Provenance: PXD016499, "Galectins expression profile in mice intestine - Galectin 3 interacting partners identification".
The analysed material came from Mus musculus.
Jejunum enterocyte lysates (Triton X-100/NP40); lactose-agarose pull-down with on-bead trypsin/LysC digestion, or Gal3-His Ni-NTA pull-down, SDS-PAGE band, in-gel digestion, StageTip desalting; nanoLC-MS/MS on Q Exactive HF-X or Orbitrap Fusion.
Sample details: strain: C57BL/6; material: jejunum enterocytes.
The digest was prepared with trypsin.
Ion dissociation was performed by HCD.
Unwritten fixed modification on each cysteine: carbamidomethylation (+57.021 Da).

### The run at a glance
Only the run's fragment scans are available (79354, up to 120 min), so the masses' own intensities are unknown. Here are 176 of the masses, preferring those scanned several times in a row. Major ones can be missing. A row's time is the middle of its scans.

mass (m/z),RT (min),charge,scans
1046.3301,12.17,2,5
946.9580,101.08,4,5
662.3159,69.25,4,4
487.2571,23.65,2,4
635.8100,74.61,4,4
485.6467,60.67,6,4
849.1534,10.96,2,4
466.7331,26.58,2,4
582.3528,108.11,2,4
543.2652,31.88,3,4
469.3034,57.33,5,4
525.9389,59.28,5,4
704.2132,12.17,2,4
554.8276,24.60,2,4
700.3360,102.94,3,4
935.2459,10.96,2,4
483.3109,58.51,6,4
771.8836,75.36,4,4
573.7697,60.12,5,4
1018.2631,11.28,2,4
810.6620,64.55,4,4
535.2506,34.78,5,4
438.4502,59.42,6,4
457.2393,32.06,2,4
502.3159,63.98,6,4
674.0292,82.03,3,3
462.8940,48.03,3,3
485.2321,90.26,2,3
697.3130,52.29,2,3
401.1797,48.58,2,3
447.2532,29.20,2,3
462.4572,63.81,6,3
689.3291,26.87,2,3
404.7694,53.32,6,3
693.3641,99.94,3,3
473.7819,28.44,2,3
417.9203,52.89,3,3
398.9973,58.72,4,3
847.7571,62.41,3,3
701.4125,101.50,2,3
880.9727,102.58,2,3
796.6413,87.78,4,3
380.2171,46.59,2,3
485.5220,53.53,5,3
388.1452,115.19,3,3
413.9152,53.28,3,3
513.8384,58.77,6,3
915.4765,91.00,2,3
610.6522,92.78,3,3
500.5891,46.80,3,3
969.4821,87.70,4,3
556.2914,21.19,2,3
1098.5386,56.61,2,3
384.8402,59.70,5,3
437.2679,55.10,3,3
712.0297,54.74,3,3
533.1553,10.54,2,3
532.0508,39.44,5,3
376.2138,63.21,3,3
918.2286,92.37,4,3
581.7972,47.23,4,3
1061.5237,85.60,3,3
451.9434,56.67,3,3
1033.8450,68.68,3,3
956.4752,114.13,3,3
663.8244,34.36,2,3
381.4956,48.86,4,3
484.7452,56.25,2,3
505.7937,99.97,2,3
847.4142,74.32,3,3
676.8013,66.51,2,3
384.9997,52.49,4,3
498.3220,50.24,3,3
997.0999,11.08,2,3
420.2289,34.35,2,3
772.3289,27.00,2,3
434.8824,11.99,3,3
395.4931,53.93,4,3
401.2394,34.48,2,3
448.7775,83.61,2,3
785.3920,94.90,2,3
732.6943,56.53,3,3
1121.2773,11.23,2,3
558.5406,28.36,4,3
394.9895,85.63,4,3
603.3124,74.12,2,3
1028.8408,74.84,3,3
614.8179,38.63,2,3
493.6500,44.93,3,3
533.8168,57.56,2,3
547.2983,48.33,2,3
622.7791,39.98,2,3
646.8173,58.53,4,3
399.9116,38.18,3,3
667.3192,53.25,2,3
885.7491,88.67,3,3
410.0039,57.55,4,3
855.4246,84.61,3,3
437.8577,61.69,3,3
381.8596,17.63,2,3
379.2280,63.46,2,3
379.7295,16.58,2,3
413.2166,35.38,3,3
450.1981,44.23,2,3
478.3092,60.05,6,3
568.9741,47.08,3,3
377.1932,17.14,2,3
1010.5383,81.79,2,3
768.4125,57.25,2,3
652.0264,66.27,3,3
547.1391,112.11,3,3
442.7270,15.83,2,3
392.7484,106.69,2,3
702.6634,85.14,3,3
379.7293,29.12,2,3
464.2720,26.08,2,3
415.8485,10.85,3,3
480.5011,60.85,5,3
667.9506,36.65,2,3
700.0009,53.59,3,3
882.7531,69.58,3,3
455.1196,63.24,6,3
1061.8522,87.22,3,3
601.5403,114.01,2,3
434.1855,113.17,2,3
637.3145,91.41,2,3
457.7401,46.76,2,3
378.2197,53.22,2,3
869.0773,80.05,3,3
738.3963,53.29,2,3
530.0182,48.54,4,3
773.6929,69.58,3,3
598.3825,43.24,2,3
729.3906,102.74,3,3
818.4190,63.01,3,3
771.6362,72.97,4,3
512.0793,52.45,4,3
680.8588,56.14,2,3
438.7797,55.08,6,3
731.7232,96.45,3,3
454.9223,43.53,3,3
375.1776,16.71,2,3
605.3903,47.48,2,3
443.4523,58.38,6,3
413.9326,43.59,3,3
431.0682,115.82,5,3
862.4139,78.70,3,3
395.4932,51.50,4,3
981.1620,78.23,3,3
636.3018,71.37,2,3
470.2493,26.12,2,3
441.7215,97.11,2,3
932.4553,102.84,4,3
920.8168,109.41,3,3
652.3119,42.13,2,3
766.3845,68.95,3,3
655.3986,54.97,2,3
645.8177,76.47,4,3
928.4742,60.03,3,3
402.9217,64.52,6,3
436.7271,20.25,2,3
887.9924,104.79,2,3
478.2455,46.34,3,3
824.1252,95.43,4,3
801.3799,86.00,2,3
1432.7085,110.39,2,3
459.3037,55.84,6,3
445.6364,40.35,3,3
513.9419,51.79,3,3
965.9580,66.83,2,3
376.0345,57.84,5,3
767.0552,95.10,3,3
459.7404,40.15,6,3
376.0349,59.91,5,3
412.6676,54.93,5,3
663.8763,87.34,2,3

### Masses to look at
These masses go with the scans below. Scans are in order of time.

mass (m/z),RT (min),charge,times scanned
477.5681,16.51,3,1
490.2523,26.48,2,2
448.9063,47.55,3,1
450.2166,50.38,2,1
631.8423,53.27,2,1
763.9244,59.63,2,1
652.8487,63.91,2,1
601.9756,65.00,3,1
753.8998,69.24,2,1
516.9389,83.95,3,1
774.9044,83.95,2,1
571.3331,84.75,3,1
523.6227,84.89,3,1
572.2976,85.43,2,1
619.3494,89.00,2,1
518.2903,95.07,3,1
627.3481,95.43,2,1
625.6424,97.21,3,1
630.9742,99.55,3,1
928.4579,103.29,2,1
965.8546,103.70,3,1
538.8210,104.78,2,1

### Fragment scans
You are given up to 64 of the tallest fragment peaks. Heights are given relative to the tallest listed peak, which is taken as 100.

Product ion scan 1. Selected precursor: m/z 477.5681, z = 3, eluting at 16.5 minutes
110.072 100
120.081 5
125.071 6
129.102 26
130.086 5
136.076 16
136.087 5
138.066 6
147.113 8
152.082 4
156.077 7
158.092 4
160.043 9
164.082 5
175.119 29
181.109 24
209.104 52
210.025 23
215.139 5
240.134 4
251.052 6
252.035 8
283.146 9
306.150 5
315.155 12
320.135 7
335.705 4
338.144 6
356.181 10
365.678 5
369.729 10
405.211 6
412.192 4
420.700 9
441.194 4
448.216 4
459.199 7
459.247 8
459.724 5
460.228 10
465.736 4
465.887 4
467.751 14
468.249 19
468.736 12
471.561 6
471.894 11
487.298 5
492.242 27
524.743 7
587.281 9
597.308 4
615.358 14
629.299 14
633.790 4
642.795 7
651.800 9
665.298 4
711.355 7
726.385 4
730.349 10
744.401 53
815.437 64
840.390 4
Likeliest peptide: KENESLTHSTER
Estimated confidence: 99%
Peak identities:
y(1)	175.12
y(3)	405.21
y(4)	492.24
y(5)	629.30
y(5)^2	315.16
y(6)	730.35
y(6)^2	365.68
y(8)^2	465.74
y(10)^2	587.28
y(11)^2	651.80
y(1)-NH3	158.09
y(5)-H2O^2	306.15
y(11)-H2O^2	642.80
b(2)-H2O	240.13
parent-H2O^3	471.56
parent-NH3^3	471.89
Imm-H	110.07

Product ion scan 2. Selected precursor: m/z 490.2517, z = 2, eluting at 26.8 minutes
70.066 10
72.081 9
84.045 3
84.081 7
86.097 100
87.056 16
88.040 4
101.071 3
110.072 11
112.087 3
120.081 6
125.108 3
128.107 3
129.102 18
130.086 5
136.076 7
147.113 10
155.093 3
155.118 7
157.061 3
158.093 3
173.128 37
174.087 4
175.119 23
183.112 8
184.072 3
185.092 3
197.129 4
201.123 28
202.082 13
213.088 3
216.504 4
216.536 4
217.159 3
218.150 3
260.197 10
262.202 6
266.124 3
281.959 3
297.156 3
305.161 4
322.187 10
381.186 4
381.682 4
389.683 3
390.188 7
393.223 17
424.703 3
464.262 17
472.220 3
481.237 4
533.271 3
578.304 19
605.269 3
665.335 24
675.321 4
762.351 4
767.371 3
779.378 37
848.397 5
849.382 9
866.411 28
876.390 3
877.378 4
Likeliest peptide: LSNSNAAFR
Estimated confidence: 99%
Peak identities:
y(1)	175.12
y(2)	322.19
y(3)	393.22
y(4)	464.26
y(5)	578.30
y(6)	665.34
y(7)	779.38
y(8)	866.41
b(2)	201.12
y(1)-NH3	158.09
y(2)-NH3	305.16
y(7)-NH3	762.35
y(7)-H2O^2	381.19
y(7)-NH3^2	381.68
y(8)-H2O	848.40
y(8)-NH3	849.38
y(8)-H2O^2	424.70
b(2)-H2O	183.11
b(3)-H2O	297.16
a(2)	173.13
internal SN-CO	174.09
internal SN-H2O	184.07
internal SN	202.08
Imm-L/I	86.10
Imm-N	87.06
Imm-R-NH3	112.09
Imm-F	120.08

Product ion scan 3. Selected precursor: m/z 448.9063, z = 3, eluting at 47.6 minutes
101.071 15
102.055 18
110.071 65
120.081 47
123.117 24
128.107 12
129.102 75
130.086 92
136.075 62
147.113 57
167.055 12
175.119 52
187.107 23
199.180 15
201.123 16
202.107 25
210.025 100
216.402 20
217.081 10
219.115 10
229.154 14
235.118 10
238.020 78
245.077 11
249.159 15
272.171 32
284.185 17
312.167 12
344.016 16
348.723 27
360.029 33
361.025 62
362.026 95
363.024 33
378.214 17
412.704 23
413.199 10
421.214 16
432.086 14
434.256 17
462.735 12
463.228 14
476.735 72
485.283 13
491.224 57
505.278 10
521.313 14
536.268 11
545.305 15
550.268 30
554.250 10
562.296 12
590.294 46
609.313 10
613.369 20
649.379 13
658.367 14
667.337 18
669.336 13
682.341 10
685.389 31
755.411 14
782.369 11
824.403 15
Likeliest peptide: (+42.01)-RYEVPHQFVK
Estimated confidence: 80%
Peak identities:
y(1)	147.11
y(5)	658.37
y(6)^2	378.21
b(3)	491.22
b(4)	590.29
b(6)	824.40
b(6)^2	412.70
b(7)^2	476.74
b(8)^2	550.27
y(1)-H2O	129.10
y(1)-NH3	130.09
y(2)-NH3	229.15
b(5)-H2O	669.34
a(3)	463.23
a(4)	562.30
internal PHQFV	609.31
Imm-Q	101.07
Imm-E	102.06
Imm-H	110.07
Imm-F	120.08
Imm-Y	136.08

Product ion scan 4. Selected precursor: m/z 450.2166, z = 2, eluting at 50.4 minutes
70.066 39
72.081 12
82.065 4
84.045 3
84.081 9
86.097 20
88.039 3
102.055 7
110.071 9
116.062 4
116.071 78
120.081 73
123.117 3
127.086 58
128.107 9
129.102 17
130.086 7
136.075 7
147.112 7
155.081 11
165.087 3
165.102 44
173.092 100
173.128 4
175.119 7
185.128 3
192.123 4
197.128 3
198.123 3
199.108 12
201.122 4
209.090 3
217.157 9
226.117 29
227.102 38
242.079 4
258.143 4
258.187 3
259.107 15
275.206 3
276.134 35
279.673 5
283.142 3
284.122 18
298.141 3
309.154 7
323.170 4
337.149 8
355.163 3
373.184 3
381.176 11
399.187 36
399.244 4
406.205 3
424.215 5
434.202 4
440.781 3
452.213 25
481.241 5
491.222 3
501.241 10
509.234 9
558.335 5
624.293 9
Likeliest peptide: FQPGAPEGP
Estimated confidence: 98%
Peak identities:
y(1)	116.07
y(2)	173.09
y(4)	399.19
y(7)	624.29
b(2)	276.13
b(3)	373.18
b(5)	501.24
y(2)-H2O	155.08
y(3)-H2O	284.12
y(4)-H2O	381.18
y(5)-H2O	452.21
y(6)-H2O	509.23
b(2)-NH3	259.11
internal QP-CO	198.12
internal PE-CO	199.11
internal PE-H2O	209.09
internal QP	226.12
internal PE	227.10
internal APE	298.14
internal PGAP	323.17
internal GAPE	355.16
Imm-P	70.07
Imm-E-H2O	84.05
Imm-E	102.06
Imm-F	120.08

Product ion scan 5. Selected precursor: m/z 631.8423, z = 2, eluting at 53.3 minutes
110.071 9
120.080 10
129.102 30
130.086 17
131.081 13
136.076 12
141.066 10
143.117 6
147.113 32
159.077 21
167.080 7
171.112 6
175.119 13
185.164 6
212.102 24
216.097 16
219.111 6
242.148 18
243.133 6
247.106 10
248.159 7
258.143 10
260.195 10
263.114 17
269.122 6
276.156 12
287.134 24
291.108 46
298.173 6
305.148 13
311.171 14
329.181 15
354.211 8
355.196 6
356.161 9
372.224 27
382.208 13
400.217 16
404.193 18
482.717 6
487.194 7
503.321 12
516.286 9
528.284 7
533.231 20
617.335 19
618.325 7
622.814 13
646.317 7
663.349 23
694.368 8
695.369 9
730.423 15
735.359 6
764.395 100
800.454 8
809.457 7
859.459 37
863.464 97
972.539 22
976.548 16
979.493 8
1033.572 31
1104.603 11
Likeliest peptide: ASAGLVTCGSVLK
Estimated confidence: 99%
Peak identities:
y(1)	147.11
y(2)	260.20
y(5)	503.32
y(6)	663.35
y(7)	764.40
y(8)	863.46
y(9)	976.55
y(10)	1033.57
y(11)	1104.60
b(2)	159.08
b(4)	287.13
b(5)	400.22
y(1)-H2O	129.10
y(1)-NH3	130.09
y(6)-NH3	646.32
b(2)-H2O	141.07
b(3)-H2O	212.10
b(4)-H2O	269.12
b(5)-H2O	382.21
a(2)	131.08
a(5)	372.22
internal GL-CO	143.12
internal GL	171.11
internal SAG	216.10
internal AGL	242.15
internal SAGL	329.18

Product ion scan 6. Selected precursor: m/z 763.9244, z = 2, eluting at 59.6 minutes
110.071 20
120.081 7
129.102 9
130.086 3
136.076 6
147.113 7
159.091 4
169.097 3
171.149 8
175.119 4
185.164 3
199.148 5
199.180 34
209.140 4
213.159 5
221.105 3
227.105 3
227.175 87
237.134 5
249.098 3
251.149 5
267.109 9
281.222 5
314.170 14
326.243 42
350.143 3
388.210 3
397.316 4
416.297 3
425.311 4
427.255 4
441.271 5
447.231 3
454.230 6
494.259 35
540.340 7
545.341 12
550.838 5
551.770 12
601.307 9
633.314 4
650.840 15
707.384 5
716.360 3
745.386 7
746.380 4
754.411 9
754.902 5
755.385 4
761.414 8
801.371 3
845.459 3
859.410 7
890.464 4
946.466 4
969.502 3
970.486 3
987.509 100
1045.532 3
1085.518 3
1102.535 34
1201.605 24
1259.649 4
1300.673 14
Likeliest peptide: LLVVDPETDERLK
Estimated confidence: 99%
Peak identities:
y(1)	147.11
y(3)	416.30
y(4)	545.34
y(6)	761.41
y(7)	890.46
y(8)	987.51
y(8)^2	494.26
y(9)	1102.54
y(9)^2	551.77
y(10)	1201.61
y(10)^2	601.31
y(11)	1300.67
y(11)^2	650.84
y(12)^2	707.38
b(2)	227.18
b(3)	326.24
b(4)	425.31
b(5)	540.34
y(1)-H2O	129.10
y(1)-NH3	130.09
y(8)-H2O	969.50
y(8)-NH3	970.49
y(9)-NH3	1085.52
a(2)	199.18
a(4)	397.32
internal LV-CO	185.16
internal LV	213.16
internal PE	227.11
internal VVD	314.17
internal LVVD	427.26

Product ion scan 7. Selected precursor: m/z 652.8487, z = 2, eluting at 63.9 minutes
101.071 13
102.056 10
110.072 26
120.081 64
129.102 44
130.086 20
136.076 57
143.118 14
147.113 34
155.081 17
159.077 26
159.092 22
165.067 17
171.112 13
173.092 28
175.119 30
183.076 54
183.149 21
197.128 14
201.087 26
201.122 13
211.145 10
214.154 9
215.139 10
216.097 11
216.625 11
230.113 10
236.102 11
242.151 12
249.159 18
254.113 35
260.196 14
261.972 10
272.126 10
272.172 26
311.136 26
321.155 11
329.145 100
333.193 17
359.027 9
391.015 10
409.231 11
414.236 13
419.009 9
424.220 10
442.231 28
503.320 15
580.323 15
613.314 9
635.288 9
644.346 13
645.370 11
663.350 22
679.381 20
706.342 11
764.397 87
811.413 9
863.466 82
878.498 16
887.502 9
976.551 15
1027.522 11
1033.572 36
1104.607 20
Compared with scan 5, this peptide measures about 42.01 Da heavier. Shared peaks include that scan's y(2), y(5), y(6), y(7), y(8), y(9), y(10) and y(11). Moved by the same mass: that scan's b(2) to 201.09, b(4) to 329.15, b(5) to 442.23.
Likeliest peptide: (+42.01)-ASAGLVTCGSVLK
Estimated confidence: 80%
Peak identities:
y(1)	147.11
y(2)	260.20
y(5)	503.32
y(6)	663.35
y(7)	764.40
y(8)	863.47
y(9)	976.55
y(10)	1033.57
y(11)	1104.61
b(2)	201.09
b(3)	272.13
b(4)	329.15
b(5)	442.23
y(1)-H2O	129.10
y(1)-NH3	130.09
b(2)-H2O	183.08
b(3)-H2O	254.11
b(4)-H2O	311.14
b(5)-H2O	424.22
a(2)	173.09
a(5)	414.24
internal GL-CO	143.12
internal SA	159.08
internal GL	171.11
internal VT	201.12
internal SAG	216.10
internal AGL	242.15

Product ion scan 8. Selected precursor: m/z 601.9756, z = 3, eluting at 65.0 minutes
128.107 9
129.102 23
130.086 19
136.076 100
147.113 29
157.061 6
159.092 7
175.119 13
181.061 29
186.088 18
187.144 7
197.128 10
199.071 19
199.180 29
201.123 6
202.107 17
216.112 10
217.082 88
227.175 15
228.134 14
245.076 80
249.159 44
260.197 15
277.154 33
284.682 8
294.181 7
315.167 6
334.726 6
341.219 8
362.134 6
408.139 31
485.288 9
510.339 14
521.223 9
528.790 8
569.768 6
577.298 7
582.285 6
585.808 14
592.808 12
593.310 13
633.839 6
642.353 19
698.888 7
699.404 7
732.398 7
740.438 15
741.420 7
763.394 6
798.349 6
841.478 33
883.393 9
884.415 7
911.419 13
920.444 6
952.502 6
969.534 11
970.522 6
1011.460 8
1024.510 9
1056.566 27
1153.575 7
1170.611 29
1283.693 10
Likeliest peptide: DEYLINSQTTEHIIK
Estimated confidence: 99%
Peak identities:
y(1)	147.11
y(2)	260.20
y(3)^2	187.14
y(4)	510.34
y(7)	841.48
y(8)	969.53
y(9)	1056.57
y(9)^2	528.79
y(10)	1170.61
y(10)^2	585.81
y(11)	1283.69
y(11)^2	642.35
y(12)^2	698.89
b(2)	245.08
b(3)	408.14
b(4)	521.22
y(1)-H2O	129.10
y(1)-NH3	130.09
y(8)-NH3	952.50
y(10)-NH3	1153.58
y(10)-NH3^2	577.30
y(11)-NH3^2	633.84
a(2)	217.08
internal LI-CO	199.18
internal LI	227.18
internal IN	228.13
internal YL-CO	249.16
internal YL	277.15
internal INS	315.17
internal LIN	341.22
Imm-Y	136.08

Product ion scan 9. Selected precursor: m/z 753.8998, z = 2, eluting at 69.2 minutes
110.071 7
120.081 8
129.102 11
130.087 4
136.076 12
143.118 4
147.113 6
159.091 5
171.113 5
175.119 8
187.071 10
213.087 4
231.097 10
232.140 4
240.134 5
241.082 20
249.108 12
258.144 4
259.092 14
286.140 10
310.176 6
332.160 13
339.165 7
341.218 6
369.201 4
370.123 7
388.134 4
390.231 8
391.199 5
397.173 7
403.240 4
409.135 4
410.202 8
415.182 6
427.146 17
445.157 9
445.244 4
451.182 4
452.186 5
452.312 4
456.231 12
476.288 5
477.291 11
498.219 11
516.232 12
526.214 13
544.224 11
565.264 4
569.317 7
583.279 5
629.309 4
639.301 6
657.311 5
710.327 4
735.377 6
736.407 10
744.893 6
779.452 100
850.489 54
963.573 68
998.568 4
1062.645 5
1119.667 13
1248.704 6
Likeliest peptide: EEEGVLAPLLSHGR
Estimated confidence: 99%
Peak identities:
y(1)	175.12
y(2)	232.14
y(3)	369.20
y(4)	456.23
y(5)	569.32
y(7)	779.45
y(7)^2	390.23
y(8)	850.49
y(9)	963.57
y(10)	1062.65
y(11)	1119.67
y(12)	1248.70
b(2)	259.09
b(3)	388.13
b(4)	445.16
b(5)	544.22
b(6)	657.31
b(2)-H2O	241.08
b(3)-H2O	370.12
b(4)-H2O	427.15
b(5)-H2O	526.21
b(6)-H2O	639.30
b(7)-H2O	710.33
a(2)	231.10
a(5)	516.23
parent-H2O^2	744.89
internal EG	187.07
internal EGV	286.14
internal GVLA	341.22
internal EEGV	415.18
Imm-H	110.07

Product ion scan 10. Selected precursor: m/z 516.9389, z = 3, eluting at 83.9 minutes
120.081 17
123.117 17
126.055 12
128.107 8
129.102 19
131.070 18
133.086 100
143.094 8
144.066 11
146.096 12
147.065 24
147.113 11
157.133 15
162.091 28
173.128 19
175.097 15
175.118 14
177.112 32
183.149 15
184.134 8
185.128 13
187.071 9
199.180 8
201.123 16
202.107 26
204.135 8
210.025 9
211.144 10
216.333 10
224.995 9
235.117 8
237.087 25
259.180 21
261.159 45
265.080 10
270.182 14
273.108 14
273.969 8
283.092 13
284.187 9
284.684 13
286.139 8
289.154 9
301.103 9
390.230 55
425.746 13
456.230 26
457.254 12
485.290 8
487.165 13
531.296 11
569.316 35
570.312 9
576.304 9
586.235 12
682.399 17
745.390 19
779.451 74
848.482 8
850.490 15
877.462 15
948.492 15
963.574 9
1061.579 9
Compared with scan 9, the neutral mass is about 42.01 Da heavier. The peaks in common include scan 9's y(1), y(4), y(5), y(7), y(7)^2, y(8) and y(9). Moved by the same mass: scan 9's b(2) to 301.10, b(4) to 487.17, b(5) to 586.24.
Likeliest peptide: (+42.01)-EEEGVLAPLLSHGR
Estimated confidence: 90%
Peak identities:
y(1)	175.12
y(4)	456.23
y(5)	569.32
y(6)	682.40
y(7)	779.45
y(7)^2	390.23
y(8)	850.49
y(8)^2	425.75
y(9)	963.57
b(2)	301.10
b(4)	487.17
b(5)	586.24
b(2)-H2O	283.09
a(1)	144.07
a(2)	273.11
internal GVL	270.18
internal EGV	286.14

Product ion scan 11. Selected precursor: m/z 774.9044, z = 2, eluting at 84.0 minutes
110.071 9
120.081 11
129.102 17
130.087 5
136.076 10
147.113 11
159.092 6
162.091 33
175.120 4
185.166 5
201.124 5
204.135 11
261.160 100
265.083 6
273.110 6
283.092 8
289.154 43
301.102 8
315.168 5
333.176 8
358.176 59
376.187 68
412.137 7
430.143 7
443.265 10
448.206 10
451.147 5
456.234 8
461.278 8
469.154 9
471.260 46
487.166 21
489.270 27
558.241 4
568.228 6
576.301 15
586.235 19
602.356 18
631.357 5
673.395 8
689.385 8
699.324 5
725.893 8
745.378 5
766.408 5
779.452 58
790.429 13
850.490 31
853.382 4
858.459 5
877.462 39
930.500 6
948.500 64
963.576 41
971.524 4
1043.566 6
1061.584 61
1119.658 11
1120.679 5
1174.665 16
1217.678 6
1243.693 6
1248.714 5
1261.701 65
The same neutral mass as scan 10, at another charge and at about the same time. Shared peaks include scan 10's b(2), b(4), b(5), y(1), y(4), y(7), y(8) and y(9).
Likeliest peptide: (+42.01)-EEEGVLAPLLSHGR
Estimated confidence: 65%
Peak identities:
y(1)	175.12
y(4)	456.23
y(7)	779.45
y(8)	850.49
y(9)	963.58
y(11)	1119.66
y(12)	1248.71
y(13)^2	689.39
b(2)	301.10
b(3)	430.14
b(4)	487.17
b(5)	586.24
b(6)	699.32
b(2)-H2O	283.09
b(3)-H2O	412.14
b(4)-H2O	469.15
b(5)-H2O	568.23
a(2)	273.11
a(5)	558.24
Imm-H	110.07

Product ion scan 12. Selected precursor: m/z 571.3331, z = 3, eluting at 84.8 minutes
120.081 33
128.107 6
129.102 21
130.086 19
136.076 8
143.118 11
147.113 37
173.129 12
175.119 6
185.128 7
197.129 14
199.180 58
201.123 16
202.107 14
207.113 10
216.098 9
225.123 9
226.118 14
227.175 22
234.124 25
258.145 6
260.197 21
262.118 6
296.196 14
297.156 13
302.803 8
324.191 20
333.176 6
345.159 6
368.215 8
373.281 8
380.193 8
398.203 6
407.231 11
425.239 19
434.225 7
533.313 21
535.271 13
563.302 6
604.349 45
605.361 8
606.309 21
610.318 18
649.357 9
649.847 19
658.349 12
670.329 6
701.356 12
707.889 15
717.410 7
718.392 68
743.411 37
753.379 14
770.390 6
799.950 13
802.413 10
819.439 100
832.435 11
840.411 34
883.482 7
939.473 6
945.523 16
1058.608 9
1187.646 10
Likeliest peptide: LLAVQELLDKEALEK
Estimated confidence: 99%
Peak identities:
y(1)	147.11
y(6)	717.41
y(7)	832.44
y(8)	945.52
y(9)	1058.61
y(10)	1187.65
y(11)^2	658.35
y(12)^2	707.89
y(13)^2	743.41
y(14)^2	799.95
b(2)	227.18
y(1)-H2O	129.10
y(1)-NH3	130.09
y(2)-H2O	258.15
y(11)-H2O^2	649.36
y(11)-NH3^2	649.85
a(2)	199.18
Likely co-fragmented peptide: NFPQATLVSFATTGEK (3+, m/z 570.96): b(2) 262.12, y(3) 333.18, y(4) 434.23, y(5) 535.27, y(6) 606.31, y(7) 753.38, y(8) 840.41, y(9) 939.47

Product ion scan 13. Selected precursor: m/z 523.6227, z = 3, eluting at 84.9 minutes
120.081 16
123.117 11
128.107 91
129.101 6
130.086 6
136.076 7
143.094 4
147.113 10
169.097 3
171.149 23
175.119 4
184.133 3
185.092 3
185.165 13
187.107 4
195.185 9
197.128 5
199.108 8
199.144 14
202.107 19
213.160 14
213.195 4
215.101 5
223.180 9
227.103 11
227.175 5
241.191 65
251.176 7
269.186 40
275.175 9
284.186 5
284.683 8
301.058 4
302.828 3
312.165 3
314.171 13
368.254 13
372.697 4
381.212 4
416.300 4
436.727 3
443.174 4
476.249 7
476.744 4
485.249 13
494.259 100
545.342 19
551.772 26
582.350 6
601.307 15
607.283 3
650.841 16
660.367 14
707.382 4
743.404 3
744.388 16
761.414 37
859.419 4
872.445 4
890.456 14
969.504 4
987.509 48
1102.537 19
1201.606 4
Against scan 6, the neutral mass is about 42.01 Da heavier. Recurring here: that scan's y(8), y(8)^2, y(9), y(9)^2, y(10), y(10)^2, y(11)^2 and y(12)^2. Moved by the same mass: scan 6's b(2) to 269.19, b(3) to 368.25, b(5) to 582.35.
Likeliest peptide: (+42.01)-LLVVDPETDERLK
Estimated confidence: 85%
Peak identities:
y(1)	147.11
y(3)	416.30
y(4)	545.34
y(5)	660.37
y(6)	761.41
y(6)^2	381.21
y(7)	890.46
y(8)	987.51
y(8)^2	494.26
y(9)	1102.54
y(9)^2	551.77
y(10)	1201.61
y(10)^2	601.31
y(11)^2	650.84
y(12)^2	707.38
b(2)	269.19
b(3)	368.25
b(5)	582.35
y(1)-H2O	129.10
y(1)-NH3	130.09
y(6)-H2O	743.40
y(6)-NH3	744.39
y(6)-NH3^2	372.70
y(7)-H2O	872.45
y(7)-H2O^2	436.73
y(8)-H2O	969.50
y(8)-H2O^2	485.25
b(2)-H2O	251.18
a(1)	128.11
a(2)	241.19
internal VV-CO	171.15
internal LV-CO	185.17
internal VD-CO	187.11
internal PE-CO	199.11
internal VV	199.14
internal LV	213.16
internal VD	215.10
internal PE	227.10
internal VVD	314.17
internal DPET	443.17

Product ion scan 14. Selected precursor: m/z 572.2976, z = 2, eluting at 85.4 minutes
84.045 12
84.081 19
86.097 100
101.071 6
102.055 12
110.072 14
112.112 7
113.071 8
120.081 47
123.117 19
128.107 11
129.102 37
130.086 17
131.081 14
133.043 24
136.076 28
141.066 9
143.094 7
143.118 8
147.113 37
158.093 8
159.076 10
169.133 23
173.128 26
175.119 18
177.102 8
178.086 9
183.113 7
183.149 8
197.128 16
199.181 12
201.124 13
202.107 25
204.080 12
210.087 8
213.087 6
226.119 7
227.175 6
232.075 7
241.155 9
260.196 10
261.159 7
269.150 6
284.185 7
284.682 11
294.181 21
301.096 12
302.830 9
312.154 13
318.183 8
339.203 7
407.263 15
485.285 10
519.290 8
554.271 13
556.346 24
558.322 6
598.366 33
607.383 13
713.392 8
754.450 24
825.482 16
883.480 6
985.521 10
Likeliest peptide: GTCAFSILFK
Estimated confidence: 99%
Peak identities:
y(1)	147.11
y(2)	294.18
y(3)	407.26
y(5)	607.38
y(6)	754.45
y(7)	825.48
y(8)	985.52
b(2)	159.08
y(1)-H2O	129.10
y(1)-NH3	130.09
b(2)-H2O	141.07
b(3)-H2O	301.10
a(2)	131.08
Imm-K-NH3	84.08
Imm-L/I	86.10
Imm-F	120.08
Imm-C(cam)	133.04

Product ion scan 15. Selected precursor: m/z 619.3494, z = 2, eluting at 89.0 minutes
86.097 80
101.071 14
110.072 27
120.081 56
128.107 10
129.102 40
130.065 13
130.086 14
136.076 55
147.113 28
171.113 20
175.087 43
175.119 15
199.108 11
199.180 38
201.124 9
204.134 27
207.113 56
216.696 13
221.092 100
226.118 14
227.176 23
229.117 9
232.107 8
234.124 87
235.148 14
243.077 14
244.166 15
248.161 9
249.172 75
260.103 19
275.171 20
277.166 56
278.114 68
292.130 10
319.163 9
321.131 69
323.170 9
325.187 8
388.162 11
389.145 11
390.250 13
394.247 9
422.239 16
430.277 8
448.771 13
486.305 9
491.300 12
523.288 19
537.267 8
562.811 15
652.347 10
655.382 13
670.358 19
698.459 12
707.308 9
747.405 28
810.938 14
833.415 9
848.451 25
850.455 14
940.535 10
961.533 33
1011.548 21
Likeliest peptide: (+26.02)-IHLTPDFLAGK
Estimated confidence: 60%
Peak identities:
y(1)	147.11
y(2)	204.13
y(3)	275.17
y(7)	747.41
y(8)	848.45
y(9)	961.53
b(2)	277.17
b(3)	390.25
b(4)	491.30
y(1)-H2O	129.10
y(1)-NH3	130.09
a(2)	249.17
Imm-L/I	86.10
Imm-H	110.07
Imm-F	120.08

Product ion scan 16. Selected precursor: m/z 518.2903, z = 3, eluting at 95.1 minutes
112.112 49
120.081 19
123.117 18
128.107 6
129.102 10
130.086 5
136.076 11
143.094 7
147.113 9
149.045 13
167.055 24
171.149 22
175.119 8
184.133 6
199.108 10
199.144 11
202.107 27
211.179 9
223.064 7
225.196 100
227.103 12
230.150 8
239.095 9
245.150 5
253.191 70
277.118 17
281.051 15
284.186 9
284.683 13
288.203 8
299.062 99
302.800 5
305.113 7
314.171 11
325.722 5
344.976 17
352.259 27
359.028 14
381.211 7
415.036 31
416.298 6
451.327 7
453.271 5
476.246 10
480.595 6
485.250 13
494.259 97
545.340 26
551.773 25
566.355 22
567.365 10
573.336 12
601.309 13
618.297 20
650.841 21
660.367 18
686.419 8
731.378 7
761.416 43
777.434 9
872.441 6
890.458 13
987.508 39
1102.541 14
Compared with scan 6, the neutral mass is about 26.01 Da heavier. Recurring here: that scan's y(6), y(7), y(8), y(8)^2, y(9), y(9)^2, y(10)^2 and y(11)^2. Moved by the same mass: that scan's b(2) to 253.19, b(3) to 352.26, b(4) to 451.33, b(5) to 566.36.
Likeliest peptide: (+26.02)-LLVVDPETDERLK
Estimated confidence: 80%
Peak identities:
y(1)	147.11
y(3)	416.30
y(4)	545.34
y(5)	660.37
y(6)	761.42
y(6)^2	381.21
y(7)	890.46
y(8)	987.51
y(8)^2	494.26
y(9)	1102.54
y(9)^2	551.77
y(10)^2	601.31
y(11)^2	650.84
b(2)	253.19
b(3)	352.26
b(4)	451.33
b(5)	566.36
y(1)-H2O	129.10
y(1)-NH3	130.09
y(7)-H2O	872.44
y(8)-H2O^2	485.25
a(1)	112.11
a(2)	225.20
internal VV-CO	171.15
internal PE-CO	199.11
internal VV	199.14
internal PE	227.10
internal VVD	314.17

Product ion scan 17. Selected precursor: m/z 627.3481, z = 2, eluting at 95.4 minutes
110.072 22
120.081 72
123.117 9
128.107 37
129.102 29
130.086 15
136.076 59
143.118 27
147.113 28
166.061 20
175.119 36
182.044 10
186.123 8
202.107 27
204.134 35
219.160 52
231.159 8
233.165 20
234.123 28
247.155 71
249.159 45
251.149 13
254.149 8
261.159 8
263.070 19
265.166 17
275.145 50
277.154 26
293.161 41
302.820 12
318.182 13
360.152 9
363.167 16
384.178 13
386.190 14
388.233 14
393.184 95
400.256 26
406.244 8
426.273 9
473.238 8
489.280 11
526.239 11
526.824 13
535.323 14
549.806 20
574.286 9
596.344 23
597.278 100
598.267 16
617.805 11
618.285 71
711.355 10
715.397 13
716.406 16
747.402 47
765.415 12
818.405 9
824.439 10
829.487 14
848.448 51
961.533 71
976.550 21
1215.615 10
Likeliest peptide: (+42.01)-IHLTPDFLAGK
Estimated confidence: 80%
Peak identities:
y(1)	147.11
y(2)	204.13
y(5)	535.32
y(7)	747.40
y(8)	848.45
y(9)	961.53
y(10)^2	549.81
b(2)	293.16
b(3)	406.24
y(1)-H2O	129.10
y(1)-NH3	130.09
y(2)-H2O	186.12
b(3)-H2O	388.23
b(4)-H2O	489.28
a(1)	128.11
a(2)	265.17
internal PDFL	473.24
Imm-H	110.07
Imm-F	120.08

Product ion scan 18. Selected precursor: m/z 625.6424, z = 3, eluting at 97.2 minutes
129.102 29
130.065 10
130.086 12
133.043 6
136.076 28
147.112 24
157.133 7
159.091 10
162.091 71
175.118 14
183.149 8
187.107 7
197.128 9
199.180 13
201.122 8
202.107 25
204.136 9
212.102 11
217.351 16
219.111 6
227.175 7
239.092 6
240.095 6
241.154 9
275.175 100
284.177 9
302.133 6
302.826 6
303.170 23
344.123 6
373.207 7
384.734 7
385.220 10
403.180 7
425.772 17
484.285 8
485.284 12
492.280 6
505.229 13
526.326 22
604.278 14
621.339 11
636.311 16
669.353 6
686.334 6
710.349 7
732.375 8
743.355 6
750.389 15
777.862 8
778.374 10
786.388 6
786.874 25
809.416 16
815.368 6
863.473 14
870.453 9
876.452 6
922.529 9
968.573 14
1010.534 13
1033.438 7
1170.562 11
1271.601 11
Likeliest peptide: (+26.02)-IYSDVTCFLEHVTHK
Estimated confidence: 85%
Peak identities:
y(1)	147.11
y(2)	284.18
y(3)	385.22
y(4)	484.29
y(5)	621.34
y(6)	750.39
y(7)	863.47
y(8)	1010.53
y(9)	1170.56
y(10)	1271.60
y(10)^2	636.31
y(12)^2	743.36
y(13)^2	786.87
b(2)	303.17
b(4)	505.23
y(1)-H2O	129.10
y(1)-NH3	130.09
y(6)-H2O	732.38
y(13)-H2O^2	777.86
y(13)-NH3^2	778.37
a(2)	275.18
internal VT	201.12
internal SDV	302.13
internal SDVT	403.18
Imm-C(cam)	133.04
Imm-Y	136.08

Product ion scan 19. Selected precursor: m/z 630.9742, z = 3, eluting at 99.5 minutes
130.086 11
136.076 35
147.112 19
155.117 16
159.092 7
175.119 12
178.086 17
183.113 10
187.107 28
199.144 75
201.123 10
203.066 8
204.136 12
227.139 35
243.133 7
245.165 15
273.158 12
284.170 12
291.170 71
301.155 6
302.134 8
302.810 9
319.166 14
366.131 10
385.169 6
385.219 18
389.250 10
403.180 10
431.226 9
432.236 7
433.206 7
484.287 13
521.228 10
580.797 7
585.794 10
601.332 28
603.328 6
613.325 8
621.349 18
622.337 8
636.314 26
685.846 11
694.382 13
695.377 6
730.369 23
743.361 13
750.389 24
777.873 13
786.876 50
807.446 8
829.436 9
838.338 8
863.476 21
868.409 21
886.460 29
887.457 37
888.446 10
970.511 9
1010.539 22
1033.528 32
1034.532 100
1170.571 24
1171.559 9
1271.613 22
Against scan 18, this peptide measures about 16.00 Da heavier. Recurring here: that scan's y(6), y(7), y(8), y(9), y(10), y(10)^2, y(12)^2 and y(13)^2. Moved by the same mass: that scan's b(2) to 319.17, b(4) to 521.23.
Likeliest peptide: (+42.01)-IYSDVTCFLEHVTHK
Estimated confidence: 75%
Peak identities:
y(1)	147.11
y(2)	284.17
y(3)	385.22
y(4)	484.29
y(5)	621.35
y(6)	750.39
y(7)	863.48
y(7)^2	432.24
y(8)	1010.54
y(9)	1170.57
y(9)^2	585.79
y(10)	1271.61
y(10)^2	636.31
y(11)^2	685.85
y(12)^2	743.36
y(13)^2	786.88
y(14)^2	868.41
b(2)	319.17
b(4)	521.23
y(1)-NH3	130.09
y(5)-H2O	603.33
y(13)-H2O^2	777.87
b(2)-H2O	301.16
a(2)	291.17
internal VT-H2O	183.11
internal VT	201.12
internal SD	203.07
internal LE	243.13
internal SDV	302.13
internal YSD	366.13
internal SDVT	403.18
Imm-Y	136.08

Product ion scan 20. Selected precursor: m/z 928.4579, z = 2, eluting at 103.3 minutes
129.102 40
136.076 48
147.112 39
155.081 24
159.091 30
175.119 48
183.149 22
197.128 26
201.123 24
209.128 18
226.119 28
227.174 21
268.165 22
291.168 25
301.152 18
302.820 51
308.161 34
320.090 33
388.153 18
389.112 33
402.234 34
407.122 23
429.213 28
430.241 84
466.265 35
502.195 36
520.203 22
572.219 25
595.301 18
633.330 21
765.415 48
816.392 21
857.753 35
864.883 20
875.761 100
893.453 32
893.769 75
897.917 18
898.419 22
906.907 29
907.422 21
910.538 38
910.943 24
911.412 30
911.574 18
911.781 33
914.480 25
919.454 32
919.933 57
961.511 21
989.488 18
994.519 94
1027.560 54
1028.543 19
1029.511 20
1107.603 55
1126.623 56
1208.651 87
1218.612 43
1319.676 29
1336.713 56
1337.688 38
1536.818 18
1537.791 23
Likeliest peptide: DGM(+15.99)SLQTLTQGLETFAK
Estimated confidence: 99%
Peak identities:
y(1)	147.11
y(4)	466.27
y(5)	595.30
y(7)	765.42
y(9)	994.52
y(10)	1107.60
y(11)	1208.65
y(12)	1336.71
y(14)	1536.82
b(3)	320.09
b(4)	407.12
b(5)	520.20
y(1)-H2O	129.10
y(2)-NH3	201.12
y(12)-NH3	1319.68
b(4)-H2O	389.11
b(5)-H2O	502.20
parent-H2O^2	919.45

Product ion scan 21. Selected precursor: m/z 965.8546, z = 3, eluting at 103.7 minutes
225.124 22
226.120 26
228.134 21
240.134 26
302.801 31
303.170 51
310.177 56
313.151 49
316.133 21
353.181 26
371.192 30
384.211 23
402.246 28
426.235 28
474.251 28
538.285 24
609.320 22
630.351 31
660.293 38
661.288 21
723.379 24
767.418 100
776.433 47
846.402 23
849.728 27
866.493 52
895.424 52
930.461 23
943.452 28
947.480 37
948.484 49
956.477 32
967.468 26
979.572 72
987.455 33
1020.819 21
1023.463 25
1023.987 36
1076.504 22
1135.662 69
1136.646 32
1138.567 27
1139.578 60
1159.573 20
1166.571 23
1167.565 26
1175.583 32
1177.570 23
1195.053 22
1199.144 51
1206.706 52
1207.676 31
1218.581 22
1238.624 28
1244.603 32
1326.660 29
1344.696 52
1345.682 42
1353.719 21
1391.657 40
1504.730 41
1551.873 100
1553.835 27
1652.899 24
Likeliest peptide: ELQKPDGFQSLTPTFAGVLVHIDNLR
Estimated confidence: 90%
Peak identities:
y(3)	402.25
y(5)	630.35
y(6)	767.42
y(6)^2	384.21
y(7)	866.49
y(8)	979.57
y(10)	1135.66
y(11)	1206.71
y(14)	1551.87
y(14)^2	776.43
y(15)	1652.90
y(22)^2	1199.14
b(3)	371.19
b(12)	1344.70
b(2)-H2O	225.12
b(3)-H2O	353.18
b(12)-H2O	1326.66
b(23)-H2O^2	1238.62
internal AGV	228.13

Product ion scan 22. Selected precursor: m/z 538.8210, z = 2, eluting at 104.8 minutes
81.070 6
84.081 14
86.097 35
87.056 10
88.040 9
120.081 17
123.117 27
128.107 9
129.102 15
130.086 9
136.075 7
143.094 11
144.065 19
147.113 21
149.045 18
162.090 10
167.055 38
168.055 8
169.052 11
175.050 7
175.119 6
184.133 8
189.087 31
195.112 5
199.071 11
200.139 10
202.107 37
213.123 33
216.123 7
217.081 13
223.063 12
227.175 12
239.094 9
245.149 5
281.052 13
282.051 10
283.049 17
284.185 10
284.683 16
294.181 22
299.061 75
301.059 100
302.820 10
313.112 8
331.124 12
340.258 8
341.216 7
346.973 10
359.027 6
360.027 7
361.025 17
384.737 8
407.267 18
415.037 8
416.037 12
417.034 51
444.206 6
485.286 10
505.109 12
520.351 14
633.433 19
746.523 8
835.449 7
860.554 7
Likeliest peptide: DTNLLILFK
Estimated confidence: 99%
Peak identities:
y(1)	147.11
y(2)	294.18
y(3)	407.27
y(4)	520.35
y(5)	633.43
y(6)	746.52
y(7)	860.55
b(2)	217.08
b(3)	331.12
b(4)	444.21
y(1)-H2O	129.10
y(1)-NH3	130.09
b(2)-H2O	199.07
b(3)-H2O	313.11
a(1)	88.04
a(2)	189.09
internal LLI	340.26
internal NLL	341.22
Imm-K-NH3	84.08
Imm-L/I	86.10
Imm-N	87.06
Imm-F	120.08

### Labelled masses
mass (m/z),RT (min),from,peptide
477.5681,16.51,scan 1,KENESLTHSTER
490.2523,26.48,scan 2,LSNSNAAFR
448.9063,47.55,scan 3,(+42.01)-RYEVPHQFVK (uncertain)
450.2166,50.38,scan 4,FQPGAPEGP
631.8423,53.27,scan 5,ASAGLVTCGSVLK
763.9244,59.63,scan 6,LLVVDPETDERLK
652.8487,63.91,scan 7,(+42.01)-ASAGLVTCGSVLK (uncertain)
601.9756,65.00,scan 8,DEYLINSQTTEHIIK
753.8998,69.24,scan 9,EEEGVLAPLLSHGR
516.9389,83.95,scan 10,(+42.01)-EEEGVLAPLLSHGR
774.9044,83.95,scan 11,(+42.01)-EEEGVLAPLLSHGR (uncertain)
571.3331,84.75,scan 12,LLAVQELLDKEALEK
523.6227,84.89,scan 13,(+42.01)-LLVVDPETDERLK
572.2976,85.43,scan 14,GTCAFSILFK
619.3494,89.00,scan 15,(+26.02)-IHLTPDFLAGK (uncertain)
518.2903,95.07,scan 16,(+26.02)-LLVVDPETDERLK (uncertain)
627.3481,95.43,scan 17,(+42.01)-IHLTPDFLAGK (uncertain)
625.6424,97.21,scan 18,(+26.02)-IYSDVTCFLEHVTHK
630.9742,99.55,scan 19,(+42.01)-IYSDVTCFLEHVTHK (uncertain)
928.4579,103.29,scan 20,DGM(+15.99)SLQTLTQGLETFAK
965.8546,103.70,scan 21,ELQKPDGFQSLTPTFAGVLVHIDNLR
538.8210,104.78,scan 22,DTNLLILFK